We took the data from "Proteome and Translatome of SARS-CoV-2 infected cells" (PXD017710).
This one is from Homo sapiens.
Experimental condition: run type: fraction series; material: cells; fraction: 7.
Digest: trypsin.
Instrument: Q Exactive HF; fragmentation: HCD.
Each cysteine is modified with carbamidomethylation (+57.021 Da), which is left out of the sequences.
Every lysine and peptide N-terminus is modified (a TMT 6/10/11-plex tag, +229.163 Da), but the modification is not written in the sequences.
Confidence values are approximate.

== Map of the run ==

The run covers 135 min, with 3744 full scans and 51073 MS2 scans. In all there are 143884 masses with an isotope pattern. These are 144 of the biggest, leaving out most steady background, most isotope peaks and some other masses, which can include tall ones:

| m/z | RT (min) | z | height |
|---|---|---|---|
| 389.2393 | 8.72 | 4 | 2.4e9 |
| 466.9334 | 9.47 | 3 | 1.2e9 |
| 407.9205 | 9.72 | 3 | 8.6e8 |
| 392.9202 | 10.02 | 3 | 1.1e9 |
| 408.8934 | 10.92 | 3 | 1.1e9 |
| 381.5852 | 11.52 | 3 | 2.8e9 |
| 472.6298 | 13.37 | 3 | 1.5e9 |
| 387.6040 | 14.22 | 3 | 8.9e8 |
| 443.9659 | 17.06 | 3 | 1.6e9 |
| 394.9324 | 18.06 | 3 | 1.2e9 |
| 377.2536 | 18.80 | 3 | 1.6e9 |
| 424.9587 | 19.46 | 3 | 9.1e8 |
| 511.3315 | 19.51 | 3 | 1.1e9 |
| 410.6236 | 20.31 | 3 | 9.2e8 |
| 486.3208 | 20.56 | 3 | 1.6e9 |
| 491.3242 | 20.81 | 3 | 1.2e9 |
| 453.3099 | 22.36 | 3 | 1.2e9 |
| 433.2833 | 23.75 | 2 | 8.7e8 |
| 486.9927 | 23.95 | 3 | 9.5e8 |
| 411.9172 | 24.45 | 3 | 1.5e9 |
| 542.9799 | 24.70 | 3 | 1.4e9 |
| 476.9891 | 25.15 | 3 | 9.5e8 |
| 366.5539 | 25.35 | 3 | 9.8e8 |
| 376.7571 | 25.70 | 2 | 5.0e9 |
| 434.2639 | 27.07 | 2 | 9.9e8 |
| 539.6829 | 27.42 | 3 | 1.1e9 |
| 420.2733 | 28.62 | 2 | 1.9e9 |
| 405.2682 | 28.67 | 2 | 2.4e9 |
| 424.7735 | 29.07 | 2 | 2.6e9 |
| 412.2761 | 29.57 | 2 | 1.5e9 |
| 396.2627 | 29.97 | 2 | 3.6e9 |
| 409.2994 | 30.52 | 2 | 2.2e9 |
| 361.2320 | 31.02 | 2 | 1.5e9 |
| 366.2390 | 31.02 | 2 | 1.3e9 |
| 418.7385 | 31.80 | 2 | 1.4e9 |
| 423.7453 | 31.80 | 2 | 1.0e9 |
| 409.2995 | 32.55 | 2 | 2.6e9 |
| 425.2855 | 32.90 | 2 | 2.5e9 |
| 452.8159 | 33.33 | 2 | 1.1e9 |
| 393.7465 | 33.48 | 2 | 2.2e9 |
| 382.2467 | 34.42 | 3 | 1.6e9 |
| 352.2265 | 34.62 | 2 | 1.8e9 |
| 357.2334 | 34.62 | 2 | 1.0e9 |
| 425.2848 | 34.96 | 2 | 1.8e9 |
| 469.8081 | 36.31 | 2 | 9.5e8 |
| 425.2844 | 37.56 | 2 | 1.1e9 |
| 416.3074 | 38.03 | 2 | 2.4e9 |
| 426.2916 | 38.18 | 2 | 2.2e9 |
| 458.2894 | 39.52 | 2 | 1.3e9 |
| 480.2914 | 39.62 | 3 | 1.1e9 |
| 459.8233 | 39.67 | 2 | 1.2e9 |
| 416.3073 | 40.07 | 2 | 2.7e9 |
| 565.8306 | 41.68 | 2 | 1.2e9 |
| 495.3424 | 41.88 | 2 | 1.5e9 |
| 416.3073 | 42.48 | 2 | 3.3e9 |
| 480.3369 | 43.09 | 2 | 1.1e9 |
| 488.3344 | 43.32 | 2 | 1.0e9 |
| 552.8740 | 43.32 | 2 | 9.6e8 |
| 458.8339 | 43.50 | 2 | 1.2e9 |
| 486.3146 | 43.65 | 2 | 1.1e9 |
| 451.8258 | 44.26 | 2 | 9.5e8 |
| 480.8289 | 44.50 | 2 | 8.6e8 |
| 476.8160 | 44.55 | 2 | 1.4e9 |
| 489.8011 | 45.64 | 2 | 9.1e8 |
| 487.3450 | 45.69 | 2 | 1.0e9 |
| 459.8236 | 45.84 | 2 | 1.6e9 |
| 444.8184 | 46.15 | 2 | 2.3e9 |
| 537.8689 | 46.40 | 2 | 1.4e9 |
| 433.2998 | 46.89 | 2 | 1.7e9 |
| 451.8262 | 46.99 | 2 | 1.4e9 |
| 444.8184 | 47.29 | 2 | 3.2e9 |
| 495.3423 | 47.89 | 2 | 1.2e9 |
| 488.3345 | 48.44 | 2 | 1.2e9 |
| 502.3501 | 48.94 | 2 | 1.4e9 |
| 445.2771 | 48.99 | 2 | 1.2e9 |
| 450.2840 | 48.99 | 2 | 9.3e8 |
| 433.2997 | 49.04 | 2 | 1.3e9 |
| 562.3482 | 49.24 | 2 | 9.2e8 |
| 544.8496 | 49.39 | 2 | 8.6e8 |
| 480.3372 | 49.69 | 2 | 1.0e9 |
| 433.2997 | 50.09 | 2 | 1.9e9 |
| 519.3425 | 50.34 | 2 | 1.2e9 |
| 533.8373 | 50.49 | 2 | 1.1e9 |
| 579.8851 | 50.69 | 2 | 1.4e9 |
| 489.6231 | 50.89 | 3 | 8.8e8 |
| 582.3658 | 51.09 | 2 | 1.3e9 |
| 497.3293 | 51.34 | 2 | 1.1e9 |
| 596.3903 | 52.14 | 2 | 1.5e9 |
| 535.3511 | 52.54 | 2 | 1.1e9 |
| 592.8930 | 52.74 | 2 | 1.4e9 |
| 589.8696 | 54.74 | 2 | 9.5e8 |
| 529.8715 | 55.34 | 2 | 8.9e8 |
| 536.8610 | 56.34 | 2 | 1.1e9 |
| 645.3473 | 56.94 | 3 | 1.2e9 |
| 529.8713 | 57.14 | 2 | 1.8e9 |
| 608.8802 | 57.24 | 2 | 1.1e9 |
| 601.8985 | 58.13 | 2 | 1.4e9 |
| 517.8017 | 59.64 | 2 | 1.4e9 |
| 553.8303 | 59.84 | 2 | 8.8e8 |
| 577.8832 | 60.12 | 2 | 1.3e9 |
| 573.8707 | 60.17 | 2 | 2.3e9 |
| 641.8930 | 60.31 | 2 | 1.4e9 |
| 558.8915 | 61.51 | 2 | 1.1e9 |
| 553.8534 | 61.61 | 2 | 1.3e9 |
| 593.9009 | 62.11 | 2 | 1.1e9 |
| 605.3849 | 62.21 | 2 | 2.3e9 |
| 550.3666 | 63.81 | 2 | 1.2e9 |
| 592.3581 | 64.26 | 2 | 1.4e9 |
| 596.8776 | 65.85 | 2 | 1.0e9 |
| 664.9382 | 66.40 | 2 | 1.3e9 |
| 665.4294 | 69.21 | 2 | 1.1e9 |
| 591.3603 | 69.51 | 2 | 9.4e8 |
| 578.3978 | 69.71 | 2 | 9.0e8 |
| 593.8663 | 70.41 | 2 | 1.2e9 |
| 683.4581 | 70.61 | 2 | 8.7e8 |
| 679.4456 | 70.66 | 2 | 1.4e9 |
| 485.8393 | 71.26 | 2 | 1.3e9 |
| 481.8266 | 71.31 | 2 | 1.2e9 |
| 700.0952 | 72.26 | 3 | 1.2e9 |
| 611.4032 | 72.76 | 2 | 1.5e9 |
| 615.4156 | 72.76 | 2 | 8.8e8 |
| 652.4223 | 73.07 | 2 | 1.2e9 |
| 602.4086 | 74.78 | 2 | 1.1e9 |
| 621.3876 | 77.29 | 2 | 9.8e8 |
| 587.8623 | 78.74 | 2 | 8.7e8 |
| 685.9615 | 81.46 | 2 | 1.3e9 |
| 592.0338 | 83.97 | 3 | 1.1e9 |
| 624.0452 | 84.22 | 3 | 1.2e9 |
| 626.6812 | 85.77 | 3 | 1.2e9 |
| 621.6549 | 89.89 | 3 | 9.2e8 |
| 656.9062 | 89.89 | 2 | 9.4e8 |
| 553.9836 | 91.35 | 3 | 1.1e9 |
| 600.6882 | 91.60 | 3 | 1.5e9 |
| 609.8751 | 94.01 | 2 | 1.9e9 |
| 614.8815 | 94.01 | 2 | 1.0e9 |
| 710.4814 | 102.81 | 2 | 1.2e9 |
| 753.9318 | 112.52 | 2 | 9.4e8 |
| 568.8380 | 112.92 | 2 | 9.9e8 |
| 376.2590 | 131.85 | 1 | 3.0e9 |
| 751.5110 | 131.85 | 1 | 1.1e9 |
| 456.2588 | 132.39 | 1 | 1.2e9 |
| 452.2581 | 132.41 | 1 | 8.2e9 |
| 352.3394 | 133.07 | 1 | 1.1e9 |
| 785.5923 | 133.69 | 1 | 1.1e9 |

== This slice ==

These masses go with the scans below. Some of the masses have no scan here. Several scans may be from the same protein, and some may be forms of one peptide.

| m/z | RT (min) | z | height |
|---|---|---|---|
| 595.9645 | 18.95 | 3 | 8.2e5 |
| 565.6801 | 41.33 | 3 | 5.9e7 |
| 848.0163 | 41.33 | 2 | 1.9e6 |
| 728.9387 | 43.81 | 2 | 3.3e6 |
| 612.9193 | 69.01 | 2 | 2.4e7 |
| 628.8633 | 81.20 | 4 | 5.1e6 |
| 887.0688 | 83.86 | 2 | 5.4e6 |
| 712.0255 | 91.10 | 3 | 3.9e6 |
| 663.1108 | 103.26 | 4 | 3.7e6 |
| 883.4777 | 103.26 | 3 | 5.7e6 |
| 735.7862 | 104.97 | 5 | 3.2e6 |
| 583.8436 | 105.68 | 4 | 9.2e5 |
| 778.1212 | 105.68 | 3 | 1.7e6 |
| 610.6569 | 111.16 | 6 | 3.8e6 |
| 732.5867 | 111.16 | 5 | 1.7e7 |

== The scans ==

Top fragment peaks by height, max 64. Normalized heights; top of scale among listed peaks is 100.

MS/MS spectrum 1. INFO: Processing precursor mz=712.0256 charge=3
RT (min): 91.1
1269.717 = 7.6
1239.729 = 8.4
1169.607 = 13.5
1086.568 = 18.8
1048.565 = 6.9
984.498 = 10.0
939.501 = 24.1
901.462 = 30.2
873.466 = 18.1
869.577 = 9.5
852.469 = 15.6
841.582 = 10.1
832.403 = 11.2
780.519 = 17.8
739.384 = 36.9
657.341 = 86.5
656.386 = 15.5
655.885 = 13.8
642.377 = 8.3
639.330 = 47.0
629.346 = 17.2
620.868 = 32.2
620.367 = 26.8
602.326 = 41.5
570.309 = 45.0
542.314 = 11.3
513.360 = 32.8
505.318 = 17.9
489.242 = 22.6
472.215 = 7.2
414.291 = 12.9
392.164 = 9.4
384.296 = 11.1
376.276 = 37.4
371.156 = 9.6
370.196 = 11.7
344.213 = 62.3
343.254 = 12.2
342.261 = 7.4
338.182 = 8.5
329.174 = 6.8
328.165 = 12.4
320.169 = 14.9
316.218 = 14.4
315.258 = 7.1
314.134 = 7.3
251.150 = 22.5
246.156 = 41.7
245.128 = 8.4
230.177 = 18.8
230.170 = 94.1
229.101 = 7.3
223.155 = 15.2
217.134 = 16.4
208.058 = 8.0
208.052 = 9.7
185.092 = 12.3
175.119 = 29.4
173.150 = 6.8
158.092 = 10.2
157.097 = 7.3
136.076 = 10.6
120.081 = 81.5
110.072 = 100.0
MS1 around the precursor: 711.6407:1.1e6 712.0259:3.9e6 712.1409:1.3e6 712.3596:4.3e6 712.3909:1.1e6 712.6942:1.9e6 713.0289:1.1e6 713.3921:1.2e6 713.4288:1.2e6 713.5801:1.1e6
Annotated peaks: y1 (175.119); y2 (246.156); y4 (489.242); y5 (602.326); y6 (739.384); y6(2+) (370.196); y7 (852.469); y8 (939.501); y9 (1086.568); b1 (344.213); b3 (570.309); b4 (657.341); b6 (901.462); y1-17 (158.092); y4-17 (472.215); y10-64 (1169.607); b4-18 (639.330); b7-64 (984.498); a1 (316.218); a3 (542.314); a4 (629.346); a6 (873.466); int. SP-28 (157.097); int. SP (185.092); int. PF-28 (217.134); int. LH-28 (223.155); int. PF (245.128); int. LH (251.150); int. PES (314.134); int. SLH (338.182); int. PFM(ox) (392.164); H immonium (110.072); F immonium (120.081); whole tag (230.170)
Candidate sequences:
1. NPESPFM(ox)FSLHLNEAR [99%]
Source protein: Kinetochore protein Spc25 (SPC25, Q9HBM1)

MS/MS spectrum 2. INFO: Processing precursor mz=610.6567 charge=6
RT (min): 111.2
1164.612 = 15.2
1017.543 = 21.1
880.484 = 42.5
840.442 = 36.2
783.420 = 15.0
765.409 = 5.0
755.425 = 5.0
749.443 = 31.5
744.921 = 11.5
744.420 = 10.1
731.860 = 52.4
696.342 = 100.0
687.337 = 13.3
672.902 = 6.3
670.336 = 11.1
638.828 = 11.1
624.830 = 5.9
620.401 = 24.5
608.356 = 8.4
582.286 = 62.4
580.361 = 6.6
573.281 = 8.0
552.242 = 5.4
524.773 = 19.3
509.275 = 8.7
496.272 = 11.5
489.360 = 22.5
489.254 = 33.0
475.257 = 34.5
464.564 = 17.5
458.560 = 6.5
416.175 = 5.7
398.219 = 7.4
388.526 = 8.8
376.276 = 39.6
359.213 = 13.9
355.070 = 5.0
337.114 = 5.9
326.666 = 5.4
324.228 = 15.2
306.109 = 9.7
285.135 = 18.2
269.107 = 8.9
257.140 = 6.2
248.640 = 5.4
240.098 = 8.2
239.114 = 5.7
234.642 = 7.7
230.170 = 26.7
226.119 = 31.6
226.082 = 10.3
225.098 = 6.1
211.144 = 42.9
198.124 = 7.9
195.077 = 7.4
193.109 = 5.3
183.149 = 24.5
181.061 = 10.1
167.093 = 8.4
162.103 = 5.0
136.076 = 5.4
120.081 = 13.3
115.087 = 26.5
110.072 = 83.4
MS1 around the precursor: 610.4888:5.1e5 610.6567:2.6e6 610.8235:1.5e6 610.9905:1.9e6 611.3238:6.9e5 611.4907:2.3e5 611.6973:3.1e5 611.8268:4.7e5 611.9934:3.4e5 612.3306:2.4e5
Annotated peaks: y1 (376.276); y2 (489.360); y3 (620.401); y4 (749.443); y5 (880.484); y6 (1017.543); y6(2+) (509.275); y7 (1164.612); y10(2+) (744.420); b1 (359.213); b2 (496.272); b2(2+) (248.640); b4 (670.336); b5 (783.420); b6 (840.442); b7(2+) (489.254); b8(2+) (524.773); b9(2+) (582.286); b9(3+) (388.526); b10(2+) (638.828); b11(2+) (696.342); b11(3+) (464.564); b12(2+) (731.860); b4-18(2+) (326.666); b5-18 (765.409); b9-18(2+) (573.281); b11-18(2+) (687.337); a5 (755.425); int. PL-28 (183.149); int. PQ-28 (198.124); int. PL (211.144); int. HS (225.098); int. PQ (226.119); int. FH-28 (257.140); int. HM (269.107); int. FH (285.135); int. PLI (324.228); int. IFH (398.219); int. FHM (416.175); int. PLIFH (608.356); H immonium (110.072); F immonium (120.081); whole tag (230.170); y10(2+) 13C (744.921)
Candidate sequences:
1. EHSSLGHADLDALQQNPQPLIFHMEMLK with an M+1 precursor [98%]
Source protein: AH receptor-interacting protein (AIP, O00170)

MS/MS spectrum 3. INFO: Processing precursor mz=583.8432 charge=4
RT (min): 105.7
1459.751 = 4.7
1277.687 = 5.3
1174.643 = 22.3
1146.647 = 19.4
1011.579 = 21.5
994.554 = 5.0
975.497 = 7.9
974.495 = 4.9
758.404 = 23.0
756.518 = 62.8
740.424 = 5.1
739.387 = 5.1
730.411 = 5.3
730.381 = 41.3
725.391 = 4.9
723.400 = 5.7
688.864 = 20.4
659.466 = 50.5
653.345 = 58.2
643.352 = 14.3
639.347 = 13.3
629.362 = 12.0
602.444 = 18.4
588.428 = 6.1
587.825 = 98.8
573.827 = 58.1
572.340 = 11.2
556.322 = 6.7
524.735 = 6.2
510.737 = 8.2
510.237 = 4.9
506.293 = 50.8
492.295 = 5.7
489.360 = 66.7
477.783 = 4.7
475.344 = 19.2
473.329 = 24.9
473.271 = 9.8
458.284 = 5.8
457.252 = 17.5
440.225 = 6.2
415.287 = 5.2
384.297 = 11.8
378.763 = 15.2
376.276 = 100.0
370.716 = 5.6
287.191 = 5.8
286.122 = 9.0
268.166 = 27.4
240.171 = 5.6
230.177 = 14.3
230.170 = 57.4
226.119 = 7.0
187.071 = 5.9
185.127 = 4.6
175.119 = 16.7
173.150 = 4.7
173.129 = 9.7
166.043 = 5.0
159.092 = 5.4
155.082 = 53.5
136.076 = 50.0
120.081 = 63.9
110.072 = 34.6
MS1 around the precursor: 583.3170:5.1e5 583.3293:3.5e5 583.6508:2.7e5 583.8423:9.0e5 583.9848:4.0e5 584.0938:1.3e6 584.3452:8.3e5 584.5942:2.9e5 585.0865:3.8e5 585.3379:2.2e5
Annotated peaks: y1 (376.276); y2 (489.360); y3 (602.444); y4 (659.466); y5 (756.518); y5(2+) (378.763); b5 (740.424); b5(2+) (370.716); b7(2+) (477.783); b8 (1011.579); b8(2+) (506.293); b9 (1174.643); b9(2+) (587.825); b10(2+) (653.345); b11(2+) (688.864); b12(2+) (739.387); b5-17 (723.400); b8-17 (994.554); b12-18 (1459.751); b12-18(2+) (730.381); a9 (1146.647); int. PG (155.082); int. GE (187.071); int. PGL (268.166); int. RPGE (440.225); Y immonium (136.076); whole tag (230.170)
Candidate sequences:
1. ARPGEITGYMATVPGLLK [99%]
Source protein: Myeloid-associated differentiation marker (MYADM, Q96S97)

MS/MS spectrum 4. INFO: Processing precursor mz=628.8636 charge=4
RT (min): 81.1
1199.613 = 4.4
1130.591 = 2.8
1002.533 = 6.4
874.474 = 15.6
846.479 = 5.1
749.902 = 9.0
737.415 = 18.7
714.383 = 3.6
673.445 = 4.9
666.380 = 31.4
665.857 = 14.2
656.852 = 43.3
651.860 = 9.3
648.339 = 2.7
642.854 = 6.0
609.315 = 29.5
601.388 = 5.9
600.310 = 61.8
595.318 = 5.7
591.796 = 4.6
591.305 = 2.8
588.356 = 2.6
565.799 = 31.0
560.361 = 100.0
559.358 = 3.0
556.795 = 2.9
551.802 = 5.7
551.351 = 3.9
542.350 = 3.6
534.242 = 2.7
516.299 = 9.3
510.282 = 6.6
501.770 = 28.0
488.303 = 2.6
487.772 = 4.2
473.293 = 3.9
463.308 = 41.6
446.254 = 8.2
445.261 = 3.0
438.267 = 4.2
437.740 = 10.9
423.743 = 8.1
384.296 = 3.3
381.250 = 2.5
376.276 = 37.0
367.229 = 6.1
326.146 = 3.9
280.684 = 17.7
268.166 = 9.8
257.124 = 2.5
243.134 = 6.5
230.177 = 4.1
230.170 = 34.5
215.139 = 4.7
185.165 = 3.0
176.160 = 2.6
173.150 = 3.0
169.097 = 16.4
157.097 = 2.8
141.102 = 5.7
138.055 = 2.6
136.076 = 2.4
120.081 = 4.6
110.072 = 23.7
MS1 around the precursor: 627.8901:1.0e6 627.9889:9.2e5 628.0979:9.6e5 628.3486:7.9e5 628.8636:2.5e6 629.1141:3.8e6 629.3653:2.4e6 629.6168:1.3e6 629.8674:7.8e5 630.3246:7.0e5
Annotated peaks: y1 (376.276); y2 (463.308); y3 (560.361); y3(2+) (280.684); y4 (673.445); b1 (367.229); b2 (438.267); b3 (551.351); b4 (666.380); b5 (737.415); b6 (874.474); b6(2+) (437.740); b7 (1002.533); b7(2+) (501.770); b8 (1130.591); b8(2+) (565.799); b9(2+) (609.315); b10(2+) (665.857); b11(2+) (714.383); b12(2+) (749.902); y3-18 (542.350); b8-18(2+) (556.795); b9-18 (1199.613); b9-18(2+) (600.310); b10-18(2+) (656.852); a6 (846.479); int. PA-28 (141.102); int. PA (169.097); int. LE-28 (215.139); int. LE (243.134); int. QQ (257.124); int. PAV (268.166); int. IPAV (381.250); H immonium (110.072); whole tag (230.170)
Candidate sequences:
1. HALDAHQQSIPAVLEIPSK [99%]
Source protein: V-type proton ATPase subunit F (ATP6V1F, Q16864)

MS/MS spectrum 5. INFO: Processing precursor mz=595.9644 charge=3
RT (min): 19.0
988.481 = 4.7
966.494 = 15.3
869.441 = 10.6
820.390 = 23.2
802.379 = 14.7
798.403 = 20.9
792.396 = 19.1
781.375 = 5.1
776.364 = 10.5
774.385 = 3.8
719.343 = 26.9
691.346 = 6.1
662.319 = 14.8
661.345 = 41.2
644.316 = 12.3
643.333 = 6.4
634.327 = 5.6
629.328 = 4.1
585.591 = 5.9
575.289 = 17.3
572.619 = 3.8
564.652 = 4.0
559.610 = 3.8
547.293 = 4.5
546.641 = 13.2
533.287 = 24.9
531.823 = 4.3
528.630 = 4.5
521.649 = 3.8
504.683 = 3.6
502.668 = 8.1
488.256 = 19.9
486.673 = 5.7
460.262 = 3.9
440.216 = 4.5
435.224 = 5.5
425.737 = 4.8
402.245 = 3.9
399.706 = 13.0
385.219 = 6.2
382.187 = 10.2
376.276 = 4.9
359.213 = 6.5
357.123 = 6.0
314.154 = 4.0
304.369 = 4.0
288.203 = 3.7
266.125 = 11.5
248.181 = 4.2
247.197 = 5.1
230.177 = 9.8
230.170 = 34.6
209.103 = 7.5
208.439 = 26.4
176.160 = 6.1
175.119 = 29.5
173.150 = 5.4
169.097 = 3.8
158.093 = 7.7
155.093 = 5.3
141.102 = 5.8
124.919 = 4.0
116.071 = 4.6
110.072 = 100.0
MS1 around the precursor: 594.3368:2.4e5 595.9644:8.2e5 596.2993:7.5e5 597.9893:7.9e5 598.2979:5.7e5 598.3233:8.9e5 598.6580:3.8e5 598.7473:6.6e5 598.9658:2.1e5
Annotated peaks: y1 (175.119); y2 (288.203); y3 (402.245); y4 (533.287); y5 (661.345); y6 (798.403); y6(2+) (399.706); y7 (869.441); y7(2+) (435.224); y8 (966.494); b1 (359.213); b2 (488.256); b3 (575.289); b4 (662.319); b5 (719.343); b6 (820.390); b8 (988.481); y1-17 (158.093); y3-17 (385.219); y6-17 (781.375); b6-18 (802.379); a2 (460.262); a3 (547.293); a4 (634.327); a5 (691.346); a6 (792.396); int. PA-28 (141.102); int. PA (169.097); int. AH (209.103); int. HQ (266.125); H immonium (110.072); whole tag (230.170)
Candidate sequences:
1. EESSGTPAHQMNLR [99%]
Source protein: Fermitin family homolog 2 (FERMT2, Q96AC1)

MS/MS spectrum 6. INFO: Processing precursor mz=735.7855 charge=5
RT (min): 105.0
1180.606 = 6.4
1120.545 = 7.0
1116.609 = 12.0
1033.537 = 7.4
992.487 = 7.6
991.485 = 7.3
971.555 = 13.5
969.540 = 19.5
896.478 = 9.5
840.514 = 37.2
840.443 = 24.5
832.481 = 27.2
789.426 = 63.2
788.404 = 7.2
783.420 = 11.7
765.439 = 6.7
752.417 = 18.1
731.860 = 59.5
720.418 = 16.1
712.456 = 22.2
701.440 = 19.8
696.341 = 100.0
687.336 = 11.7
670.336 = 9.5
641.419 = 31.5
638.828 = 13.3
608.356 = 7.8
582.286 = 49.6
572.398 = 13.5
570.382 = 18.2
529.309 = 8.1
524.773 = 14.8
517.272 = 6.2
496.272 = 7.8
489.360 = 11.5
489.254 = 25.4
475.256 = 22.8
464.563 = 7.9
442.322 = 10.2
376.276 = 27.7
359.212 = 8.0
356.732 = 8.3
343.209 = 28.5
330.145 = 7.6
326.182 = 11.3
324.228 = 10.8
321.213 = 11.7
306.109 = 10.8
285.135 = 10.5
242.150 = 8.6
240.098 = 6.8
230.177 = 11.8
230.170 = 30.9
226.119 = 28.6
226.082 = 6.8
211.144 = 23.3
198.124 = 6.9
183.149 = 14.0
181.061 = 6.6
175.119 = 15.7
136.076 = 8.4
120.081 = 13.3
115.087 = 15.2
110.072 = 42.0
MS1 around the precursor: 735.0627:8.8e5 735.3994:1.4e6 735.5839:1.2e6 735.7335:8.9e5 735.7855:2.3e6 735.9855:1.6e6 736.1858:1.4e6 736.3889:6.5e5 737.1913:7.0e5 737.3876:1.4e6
Annotated peaks: y1 (376.276); y2 (489.360); y4 (765.439); y5 (896.478); y6 (1033.537); y6(2+) (517.272); y7 (1180.606); y10(2+) (752.417); b1 (359.212); b2 (496.272); b4 (670.336); b5 (783.420); b6 (840.443); b7(2+) (489.254); b8(2+) (524.773); b9(2+) (582.286); b10(2+) (638.828); b11(2+) (696.341); b11(3+) (464.563); b12(2+) (731.860); b13(2+) (788.404); y3-64 (572.398); y4-64 (701.440); y5-64 (832.481); y6-64 (969.540); y7-64 (1116.609); y10-64(2+) (720.418); b11-18(2+) (687.336); int. PL-28 (183.149); int. PQ-28 (198.124); int. PL (211.144); int. PQ (226.119); int. LQ (242.150); int. FH (285.135); int. PLI (324.228); int. PLIFH (608.356); H immonium (110.072); F immonium (120.081); whole tag (230.170)
Candidate sequences:
1. EHSSLGHADLDALQQNPQPLIFHMEM(ox)LK with an M+1 precursor [95%]
Source protein: AH receptor-interacting protein (AIP, O00170)

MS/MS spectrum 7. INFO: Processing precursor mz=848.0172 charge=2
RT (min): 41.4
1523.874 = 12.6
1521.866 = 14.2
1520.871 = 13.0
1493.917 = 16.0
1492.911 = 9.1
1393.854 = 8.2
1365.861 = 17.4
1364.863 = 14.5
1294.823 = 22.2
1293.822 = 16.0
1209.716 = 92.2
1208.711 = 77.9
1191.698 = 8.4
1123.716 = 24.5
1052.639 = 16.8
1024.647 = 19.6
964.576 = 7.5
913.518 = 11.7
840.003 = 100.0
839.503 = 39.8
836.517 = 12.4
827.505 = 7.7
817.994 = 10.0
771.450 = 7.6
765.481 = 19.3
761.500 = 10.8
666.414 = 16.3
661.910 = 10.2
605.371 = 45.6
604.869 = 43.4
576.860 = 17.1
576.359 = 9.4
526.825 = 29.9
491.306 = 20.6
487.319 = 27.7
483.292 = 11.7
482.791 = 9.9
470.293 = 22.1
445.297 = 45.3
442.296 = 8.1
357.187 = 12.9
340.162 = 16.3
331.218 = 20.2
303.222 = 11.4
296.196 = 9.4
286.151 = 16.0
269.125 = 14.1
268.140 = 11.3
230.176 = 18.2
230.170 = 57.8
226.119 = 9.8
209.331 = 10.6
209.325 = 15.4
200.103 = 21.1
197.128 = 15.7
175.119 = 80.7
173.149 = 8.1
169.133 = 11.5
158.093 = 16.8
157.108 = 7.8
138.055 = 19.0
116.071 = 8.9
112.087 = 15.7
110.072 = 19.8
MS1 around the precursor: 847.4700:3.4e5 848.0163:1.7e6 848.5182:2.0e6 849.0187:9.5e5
Annotated peaks: y1 (175.119); y8 (771.450); y10 (913.518); b1 (331.218); b2 (487.319); b8(2+) (491.306); b9 (1052.639); b9(2+) (526.825); b10(2+) (576.359); b11(2+) (604.869); y1-18 (157.108); y1-17 (158.093); y2-17 (286.151); y3-17 (357.187); b2-17 (470.293); b4-17 (666.414); b5-17 (765.481); b6-17 (836.517); b8-17 (964.576); b8-17(2+) (482.791); b11-17 (1191.698); a1 (303.222); a9 (1024.647); parent-17(2+) (839.503); int. AAG (200.103); int. PVV (296.196); R-17 immonium (112.087); whole tag (230.170); b8-17(2+) 13C (483.292); b11(2+) 13C (605.371)
Candidate sequences:
1. TRPVVAAGAVGLAQR [99%]
Source protein: Medium-chain specific acyl-CoA dehydrogenase, mitochondrial (ACADM, P11310)

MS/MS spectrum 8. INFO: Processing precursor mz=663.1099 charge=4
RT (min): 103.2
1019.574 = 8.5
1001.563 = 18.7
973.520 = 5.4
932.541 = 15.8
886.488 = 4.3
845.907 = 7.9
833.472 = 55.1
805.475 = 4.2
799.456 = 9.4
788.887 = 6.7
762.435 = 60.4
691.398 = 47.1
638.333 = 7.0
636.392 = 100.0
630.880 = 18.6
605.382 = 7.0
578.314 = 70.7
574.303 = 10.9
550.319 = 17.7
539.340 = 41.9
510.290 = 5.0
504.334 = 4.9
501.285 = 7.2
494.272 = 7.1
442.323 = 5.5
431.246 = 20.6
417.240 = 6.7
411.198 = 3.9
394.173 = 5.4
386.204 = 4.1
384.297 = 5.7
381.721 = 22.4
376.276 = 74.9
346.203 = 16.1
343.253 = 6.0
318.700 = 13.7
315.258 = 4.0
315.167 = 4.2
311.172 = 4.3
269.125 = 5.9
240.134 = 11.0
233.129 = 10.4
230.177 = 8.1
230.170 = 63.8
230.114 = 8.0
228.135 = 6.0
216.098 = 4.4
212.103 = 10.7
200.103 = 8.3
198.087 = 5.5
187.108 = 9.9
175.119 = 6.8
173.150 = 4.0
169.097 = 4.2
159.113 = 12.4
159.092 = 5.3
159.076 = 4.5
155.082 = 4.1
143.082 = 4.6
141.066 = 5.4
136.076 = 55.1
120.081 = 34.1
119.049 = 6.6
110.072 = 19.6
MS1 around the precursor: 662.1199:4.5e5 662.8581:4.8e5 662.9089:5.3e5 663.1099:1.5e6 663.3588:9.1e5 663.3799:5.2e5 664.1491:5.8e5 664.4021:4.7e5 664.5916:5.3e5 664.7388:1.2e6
Annotated peaks: y1 (376.276); y2 (539.340); y3 (636.392); y3(2+) (318.700); y4 (799.456); y5 (886.488); y6 (973.520); b2 (431.246); b3 (578.314); b4 (691.398); b5 (762.435); b6 (833.472); b7 (932.541); b8 (1019.574); b8-18 (1001.563); a3 (550.319); a6 (805.475); int. GT-18 (141.066); int. AA (143.082); int. GT (159.076); int. VS-28 (159.113); int. VS-18 (169.097); int. VS (187.108); int. QS-18 (198.087); int. QA (200.103); int. TQ-18 (212.103); int. QS (216.098); int. VQ (228.135); int. TQ (230.114); int. SVQ (315.167); int. SVQA (386.204); F immonium (120.081); Y immonium (136.076); whole tag (230.170)
Candidate sequences:
1. SNFIAAVSVQAAGTQSSYPYK with an M+2 precursor [98%]
Source protein: Ribokinase (RBKS, Q9H477)

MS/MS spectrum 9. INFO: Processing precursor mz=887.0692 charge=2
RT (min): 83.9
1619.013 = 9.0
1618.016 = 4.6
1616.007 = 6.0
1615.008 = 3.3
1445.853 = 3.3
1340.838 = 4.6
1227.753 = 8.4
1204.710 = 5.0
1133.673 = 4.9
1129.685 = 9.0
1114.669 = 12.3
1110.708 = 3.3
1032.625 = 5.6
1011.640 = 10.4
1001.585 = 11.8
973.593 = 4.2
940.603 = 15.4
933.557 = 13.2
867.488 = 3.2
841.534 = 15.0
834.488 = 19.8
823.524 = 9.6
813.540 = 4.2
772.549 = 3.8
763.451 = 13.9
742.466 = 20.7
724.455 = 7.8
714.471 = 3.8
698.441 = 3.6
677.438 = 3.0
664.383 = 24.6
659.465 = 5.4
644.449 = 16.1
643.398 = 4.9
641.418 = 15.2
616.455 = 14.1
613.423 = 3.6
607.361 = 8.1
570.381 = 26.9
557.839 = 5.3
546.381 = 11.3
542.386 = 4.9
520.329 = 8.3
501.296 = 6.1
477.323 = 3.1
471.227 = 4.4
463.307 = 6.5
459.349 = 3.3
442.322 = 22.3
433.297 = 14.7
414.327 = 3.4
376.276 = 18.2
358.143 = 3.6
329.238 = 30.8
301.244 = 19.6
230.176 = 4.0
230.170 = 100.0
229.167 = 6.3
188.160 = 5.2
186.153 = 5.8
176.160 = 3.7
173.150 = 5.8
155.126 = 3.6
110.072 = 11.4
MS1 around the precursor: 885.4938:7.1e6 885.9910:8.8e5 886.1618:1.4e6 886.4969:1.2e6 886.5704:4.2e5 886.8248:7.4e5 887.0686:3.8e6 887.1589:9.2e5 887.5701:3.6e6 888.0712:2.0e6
Annotated peaks: y1 (376.276); y2 (433.297); y3 (546.381); y4 (659.465); y5 (772.549); y7 (1032.625); y8 (1129.685); b2 (644.449); b5 (1001.585); b5(2+) (501.296); b6 (1114.669); b6(2+) (557.839); b7 (1227.753); b8 (1340.838); a2 (616.455); a5 (973.593); int. PME (358.143); int. PMEL (471.227); whole tag (230.170)
Candidate sequences:
1. GKPMELIIGK [99%]
Source protein: AH receptor-interacting protein (AIP, O00170)
Further peaks fit a co-eluting peptide: VLQATVVAVGSGSK/2 at m/z 887.55, with b2 (442.322); y2 (463.307); y3 (520.329); b3 (570.381); y4 (607.361); b4 (641.418); y5 (664.383); b5 (742.466); y6 (763.451); y7 (834.488); b6 (841.534); y8 (933.557); b7 (940.603); b8 (1011.640); b9 (1110.708); y10 (1133.673); y11 (1204.710); y13 (1445.853)

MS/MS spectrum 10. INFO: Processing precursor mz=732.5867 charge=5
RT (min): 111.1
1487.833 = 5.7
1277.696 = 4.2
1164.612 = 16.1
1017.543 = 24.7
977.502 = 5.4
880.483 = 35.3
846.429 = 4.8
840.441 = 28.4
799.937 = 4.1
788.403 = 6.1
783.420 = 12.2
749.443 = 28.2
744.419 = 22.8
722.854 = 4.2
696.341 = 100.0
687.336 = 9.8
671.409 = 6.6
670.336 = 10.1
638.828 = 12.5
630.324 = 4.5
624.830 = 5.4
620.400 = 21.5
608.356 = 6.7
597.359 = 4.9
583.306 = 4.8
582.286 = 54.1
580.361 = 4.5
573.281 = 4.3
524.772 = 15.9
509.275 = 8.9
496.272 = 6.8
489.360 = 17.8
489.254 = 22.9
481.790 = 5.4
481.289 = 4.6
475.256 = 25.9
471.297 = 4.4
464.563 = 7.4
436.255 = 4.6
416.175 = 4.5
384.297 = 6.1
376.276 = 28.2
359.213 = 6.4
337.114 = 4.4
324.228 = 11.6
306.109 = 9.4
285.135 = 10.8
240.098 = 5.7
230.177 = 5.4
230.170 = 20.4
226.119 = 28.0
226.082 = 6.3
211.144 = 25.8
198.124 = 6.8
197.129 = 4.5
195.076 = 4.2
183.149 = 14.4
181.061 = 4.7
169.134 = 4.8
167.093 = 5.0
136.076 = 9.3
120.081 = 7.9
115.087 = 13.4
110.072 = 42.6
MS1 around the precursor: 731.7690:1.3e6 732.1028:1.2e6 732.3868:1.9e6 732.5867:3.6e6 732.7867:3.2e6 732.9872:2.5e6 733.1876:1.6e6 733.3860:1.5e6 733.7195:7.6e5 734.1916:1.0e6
Annotated peaks: y1 (376.276); y2 (489.360); y3 (620.400); y4 (749.443); y5 (880.483); y6 (1017.543); y6(2+) (509.275); y7 (1164.612); y8 (1277.696); y10 (1487.833); y10(2+) (744.419); b1 (359.213); b2 (496.272); b3 (583.306); b4 (670.336); b5 (783.420); b6 (840.441); b7 (977.502); b7(2+) (489.254); b8(2+) (524.772); b9(2+) (582.286); b10(2+) (638.828); b11(2+) (696.341); b11(3+) (464.563); b13(2+) (788.403); y11-17(2+) (799.937); b9-18(2+) (573.281); b11-18(2+) (687.336); b12-18(2+) (722.854); int. PL-28 (183.149); int. PQ-28 (198.124); int. PL (211.144); int. PQ (226.119); int. FH (285.135); int. PLI (324.228); int. FHM (416.175); int. PQPL (436.255); int. PLIF (471.297); int. PLIFH (608.356); H immonium (110.072); F immonium (120.081); whole tag (230.170)
Candidate sequences:
1. EHSSLGHADLDALQQNPQPLIFHMEMLK with an M+1 precursor [98%]
Source protein: AH receptor-interacting protein (AIP, O00170)

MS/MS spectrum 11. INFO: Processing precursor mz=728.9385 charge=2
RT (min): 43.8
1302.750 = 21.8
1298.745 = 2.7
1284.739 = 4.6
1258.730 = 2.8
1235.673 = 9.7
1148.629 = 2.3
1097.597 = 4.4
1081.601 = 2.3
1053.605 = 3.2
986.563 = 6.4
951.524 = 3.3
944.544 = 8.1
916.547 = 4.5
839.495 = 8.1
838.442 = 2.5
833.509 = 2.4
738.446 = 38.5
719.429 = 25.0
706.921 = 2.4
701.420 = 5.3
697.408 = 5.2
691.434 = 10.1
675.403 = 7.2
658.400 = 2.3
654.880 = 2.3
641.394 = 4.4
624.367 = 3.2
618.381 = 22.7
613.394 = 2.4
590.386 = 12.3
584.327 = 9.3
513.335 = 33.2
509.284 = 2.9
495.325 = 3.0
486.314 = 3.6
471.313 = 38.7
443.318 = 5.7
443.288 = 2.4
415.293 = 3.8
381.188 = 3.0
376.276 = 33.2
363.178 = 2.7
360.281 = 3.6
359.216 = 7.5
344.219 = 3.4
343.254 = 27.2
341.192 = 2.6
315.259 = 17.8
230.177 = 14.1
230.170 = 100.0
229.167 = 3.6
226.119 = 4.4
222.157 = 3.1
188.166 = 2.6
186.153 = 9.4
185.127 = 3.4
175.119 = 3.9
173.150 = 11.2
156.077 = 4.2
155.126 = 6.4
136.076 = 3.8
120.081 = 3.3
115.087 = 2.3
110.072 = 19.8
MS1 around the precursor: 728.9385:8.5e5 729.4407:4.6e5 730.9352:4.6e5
Annotated peaks: y1 (376.276); y2 (513.335); y3 (641.394); y4 (738.446); y5 (839.495); y6 (986.563); b1 (343.254); b2 (471.313); b3 (618.381); b4 (719.429); b6 (944.544); b7 (1081.601); y2-18 (495.325); y3-17 (624.367); y7-17 (1097.597); b4-18 (701.420); a1 (315.259); a2 (443.318); a3 (590.386); a4 (691.434); a6 (916.547); a7 (1053.605); int. PQ (226.119); int. PQH (363.178); H immonium (110.072); F immonium (120.081); whole tag (230.170)
Candidate sequences:
1. LQFTPQHK [99%]
Source protein: Fermitin family homolog 2 (FERMT2, Q96AC1)

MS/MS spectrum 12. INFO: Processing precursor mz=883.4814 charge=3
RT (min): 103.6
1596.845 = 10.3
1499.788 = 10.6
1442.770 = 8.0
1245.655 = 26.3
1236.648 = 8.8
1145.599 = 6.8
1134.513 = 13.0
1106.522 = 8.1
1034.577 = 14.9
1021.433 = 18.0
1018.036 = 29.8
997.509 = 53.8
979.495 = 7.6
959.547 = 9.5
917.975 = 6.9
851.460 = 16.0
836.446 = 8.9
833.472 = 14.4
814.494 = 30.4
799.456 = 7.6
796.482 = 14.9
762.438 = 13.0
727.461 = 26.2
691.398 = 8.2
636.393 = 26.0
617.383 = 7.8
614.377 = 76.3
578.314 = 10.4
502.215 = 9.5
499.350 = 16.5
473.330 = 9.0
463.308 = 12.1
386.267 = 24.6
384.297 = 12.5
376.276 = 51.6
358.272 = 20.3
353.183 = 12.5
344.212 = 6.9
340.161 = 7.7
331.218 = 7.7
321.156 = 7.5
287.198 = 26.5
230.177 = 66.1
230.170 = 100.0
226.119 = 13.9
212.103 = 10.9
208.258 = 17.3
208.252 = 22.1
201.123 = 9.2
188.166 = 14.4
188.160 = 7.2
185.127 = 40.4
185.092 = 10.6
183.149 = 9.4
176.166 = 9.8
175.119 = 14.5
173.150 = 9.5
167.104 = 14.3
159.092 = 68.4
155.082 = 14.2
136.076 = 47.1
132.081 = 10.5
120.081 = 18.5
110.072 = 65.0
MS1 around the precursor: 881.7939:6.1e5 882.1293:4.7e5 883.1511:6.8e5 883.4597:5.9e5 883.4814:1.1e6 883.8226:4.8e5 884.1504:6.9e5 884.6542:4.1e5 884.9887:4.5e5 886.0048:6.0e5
Annotated peaks: y1 (376.276); y3 (636.393); y4 (799.456); b3 (578.314); b4 (691.398); b5 (762.438); b6 (833.472); F immonium (120.081); Y immonium (136.076); whole tag (230.170)
Candidate sequences:
1. SNFIAAVSVQAAGTQSSYPYK with an M+1 precursor [65%]
Source protein: Ribokinase (RBKS, Q9H477), if the peptide is right

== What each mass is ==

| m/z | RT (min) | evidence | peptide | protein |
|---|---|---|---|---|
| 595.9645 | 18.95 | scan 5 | EESSGTPAHQMNLR | FERMT2 |
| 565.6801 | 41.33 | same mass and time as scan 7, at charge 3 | TRPVVAAGAVGLAQR | ACADM |
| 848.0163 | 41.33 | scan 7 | TRPVVAAGAVGLAQR | ACADM |
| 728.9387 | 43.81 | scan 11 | LQFTPQHK | FERMT2 |
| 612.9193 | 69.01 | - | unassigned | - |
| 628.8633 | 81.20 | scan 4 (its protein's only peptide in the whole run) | HALDAHQQSIPAVLEIPSK | ATP6V1F (rests on one peptide) |
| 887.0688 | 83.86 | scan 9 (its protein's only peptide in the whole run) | GKPMELIIGK | AIP (rests on one peptide) |
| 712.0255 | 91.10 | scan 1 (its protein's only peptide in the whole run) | NPESPFM(ox)FSLHLNEAR | SPC25 (rests on one peptide) |
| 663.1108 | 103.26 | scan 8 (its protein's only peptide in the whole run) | SNFIAAVSVQAAGTQSSYPYK with an M+2 precursor | RBKS (rests on one peptide) |
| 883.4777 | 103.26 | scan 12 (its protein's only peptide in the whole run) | SNFIAAVSVQAAGTQSSYPYK with an M+1 precursor (uncertain) | RBKS, if the peptide is right (rests on one peptide) |
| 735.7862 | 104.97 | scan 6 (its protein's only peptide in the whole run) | EHSSLGHADLDALQQNPQPLIFHMEM(ox)LK with an M+1 precursor | AIP (rests on one peptide) |
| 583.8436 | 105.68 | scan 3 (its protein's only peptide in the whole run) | ARPGEITGYMATVPGLLK | MYADM (rests on one peptide) |
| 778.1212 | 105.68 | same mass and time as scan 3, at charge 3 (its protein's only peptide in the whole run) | ARPGEITGYMATVPGLLK | MYADM (rests on one peptide) |
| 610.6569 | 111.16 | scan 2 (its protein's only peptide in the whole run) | EHSSLGHADLDALQQNPQPLIFHMEMLK with an M+1 precursor | AIP (rests on one peptide) |
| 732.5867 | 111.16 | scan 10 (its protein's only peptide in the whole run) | EHSSLGHADLDALQQNPQPLIFHMEMLK with an M+1 precursor | AIP (rests on one peptide) |

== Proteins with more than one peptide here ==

- Scans 2, 6, 9 and 10: 2 peptides of AH receptor-interacting protein (AIP, O00170). These scans cover residues 57-66 and 129-156 of its 330 residues.
- Scans 5 and 11: 2 peptides of Fermitin family homolog 2 (FERMT2, Q96AC1). These scans cover residues 90-97 and 411-424 of its 680 residues.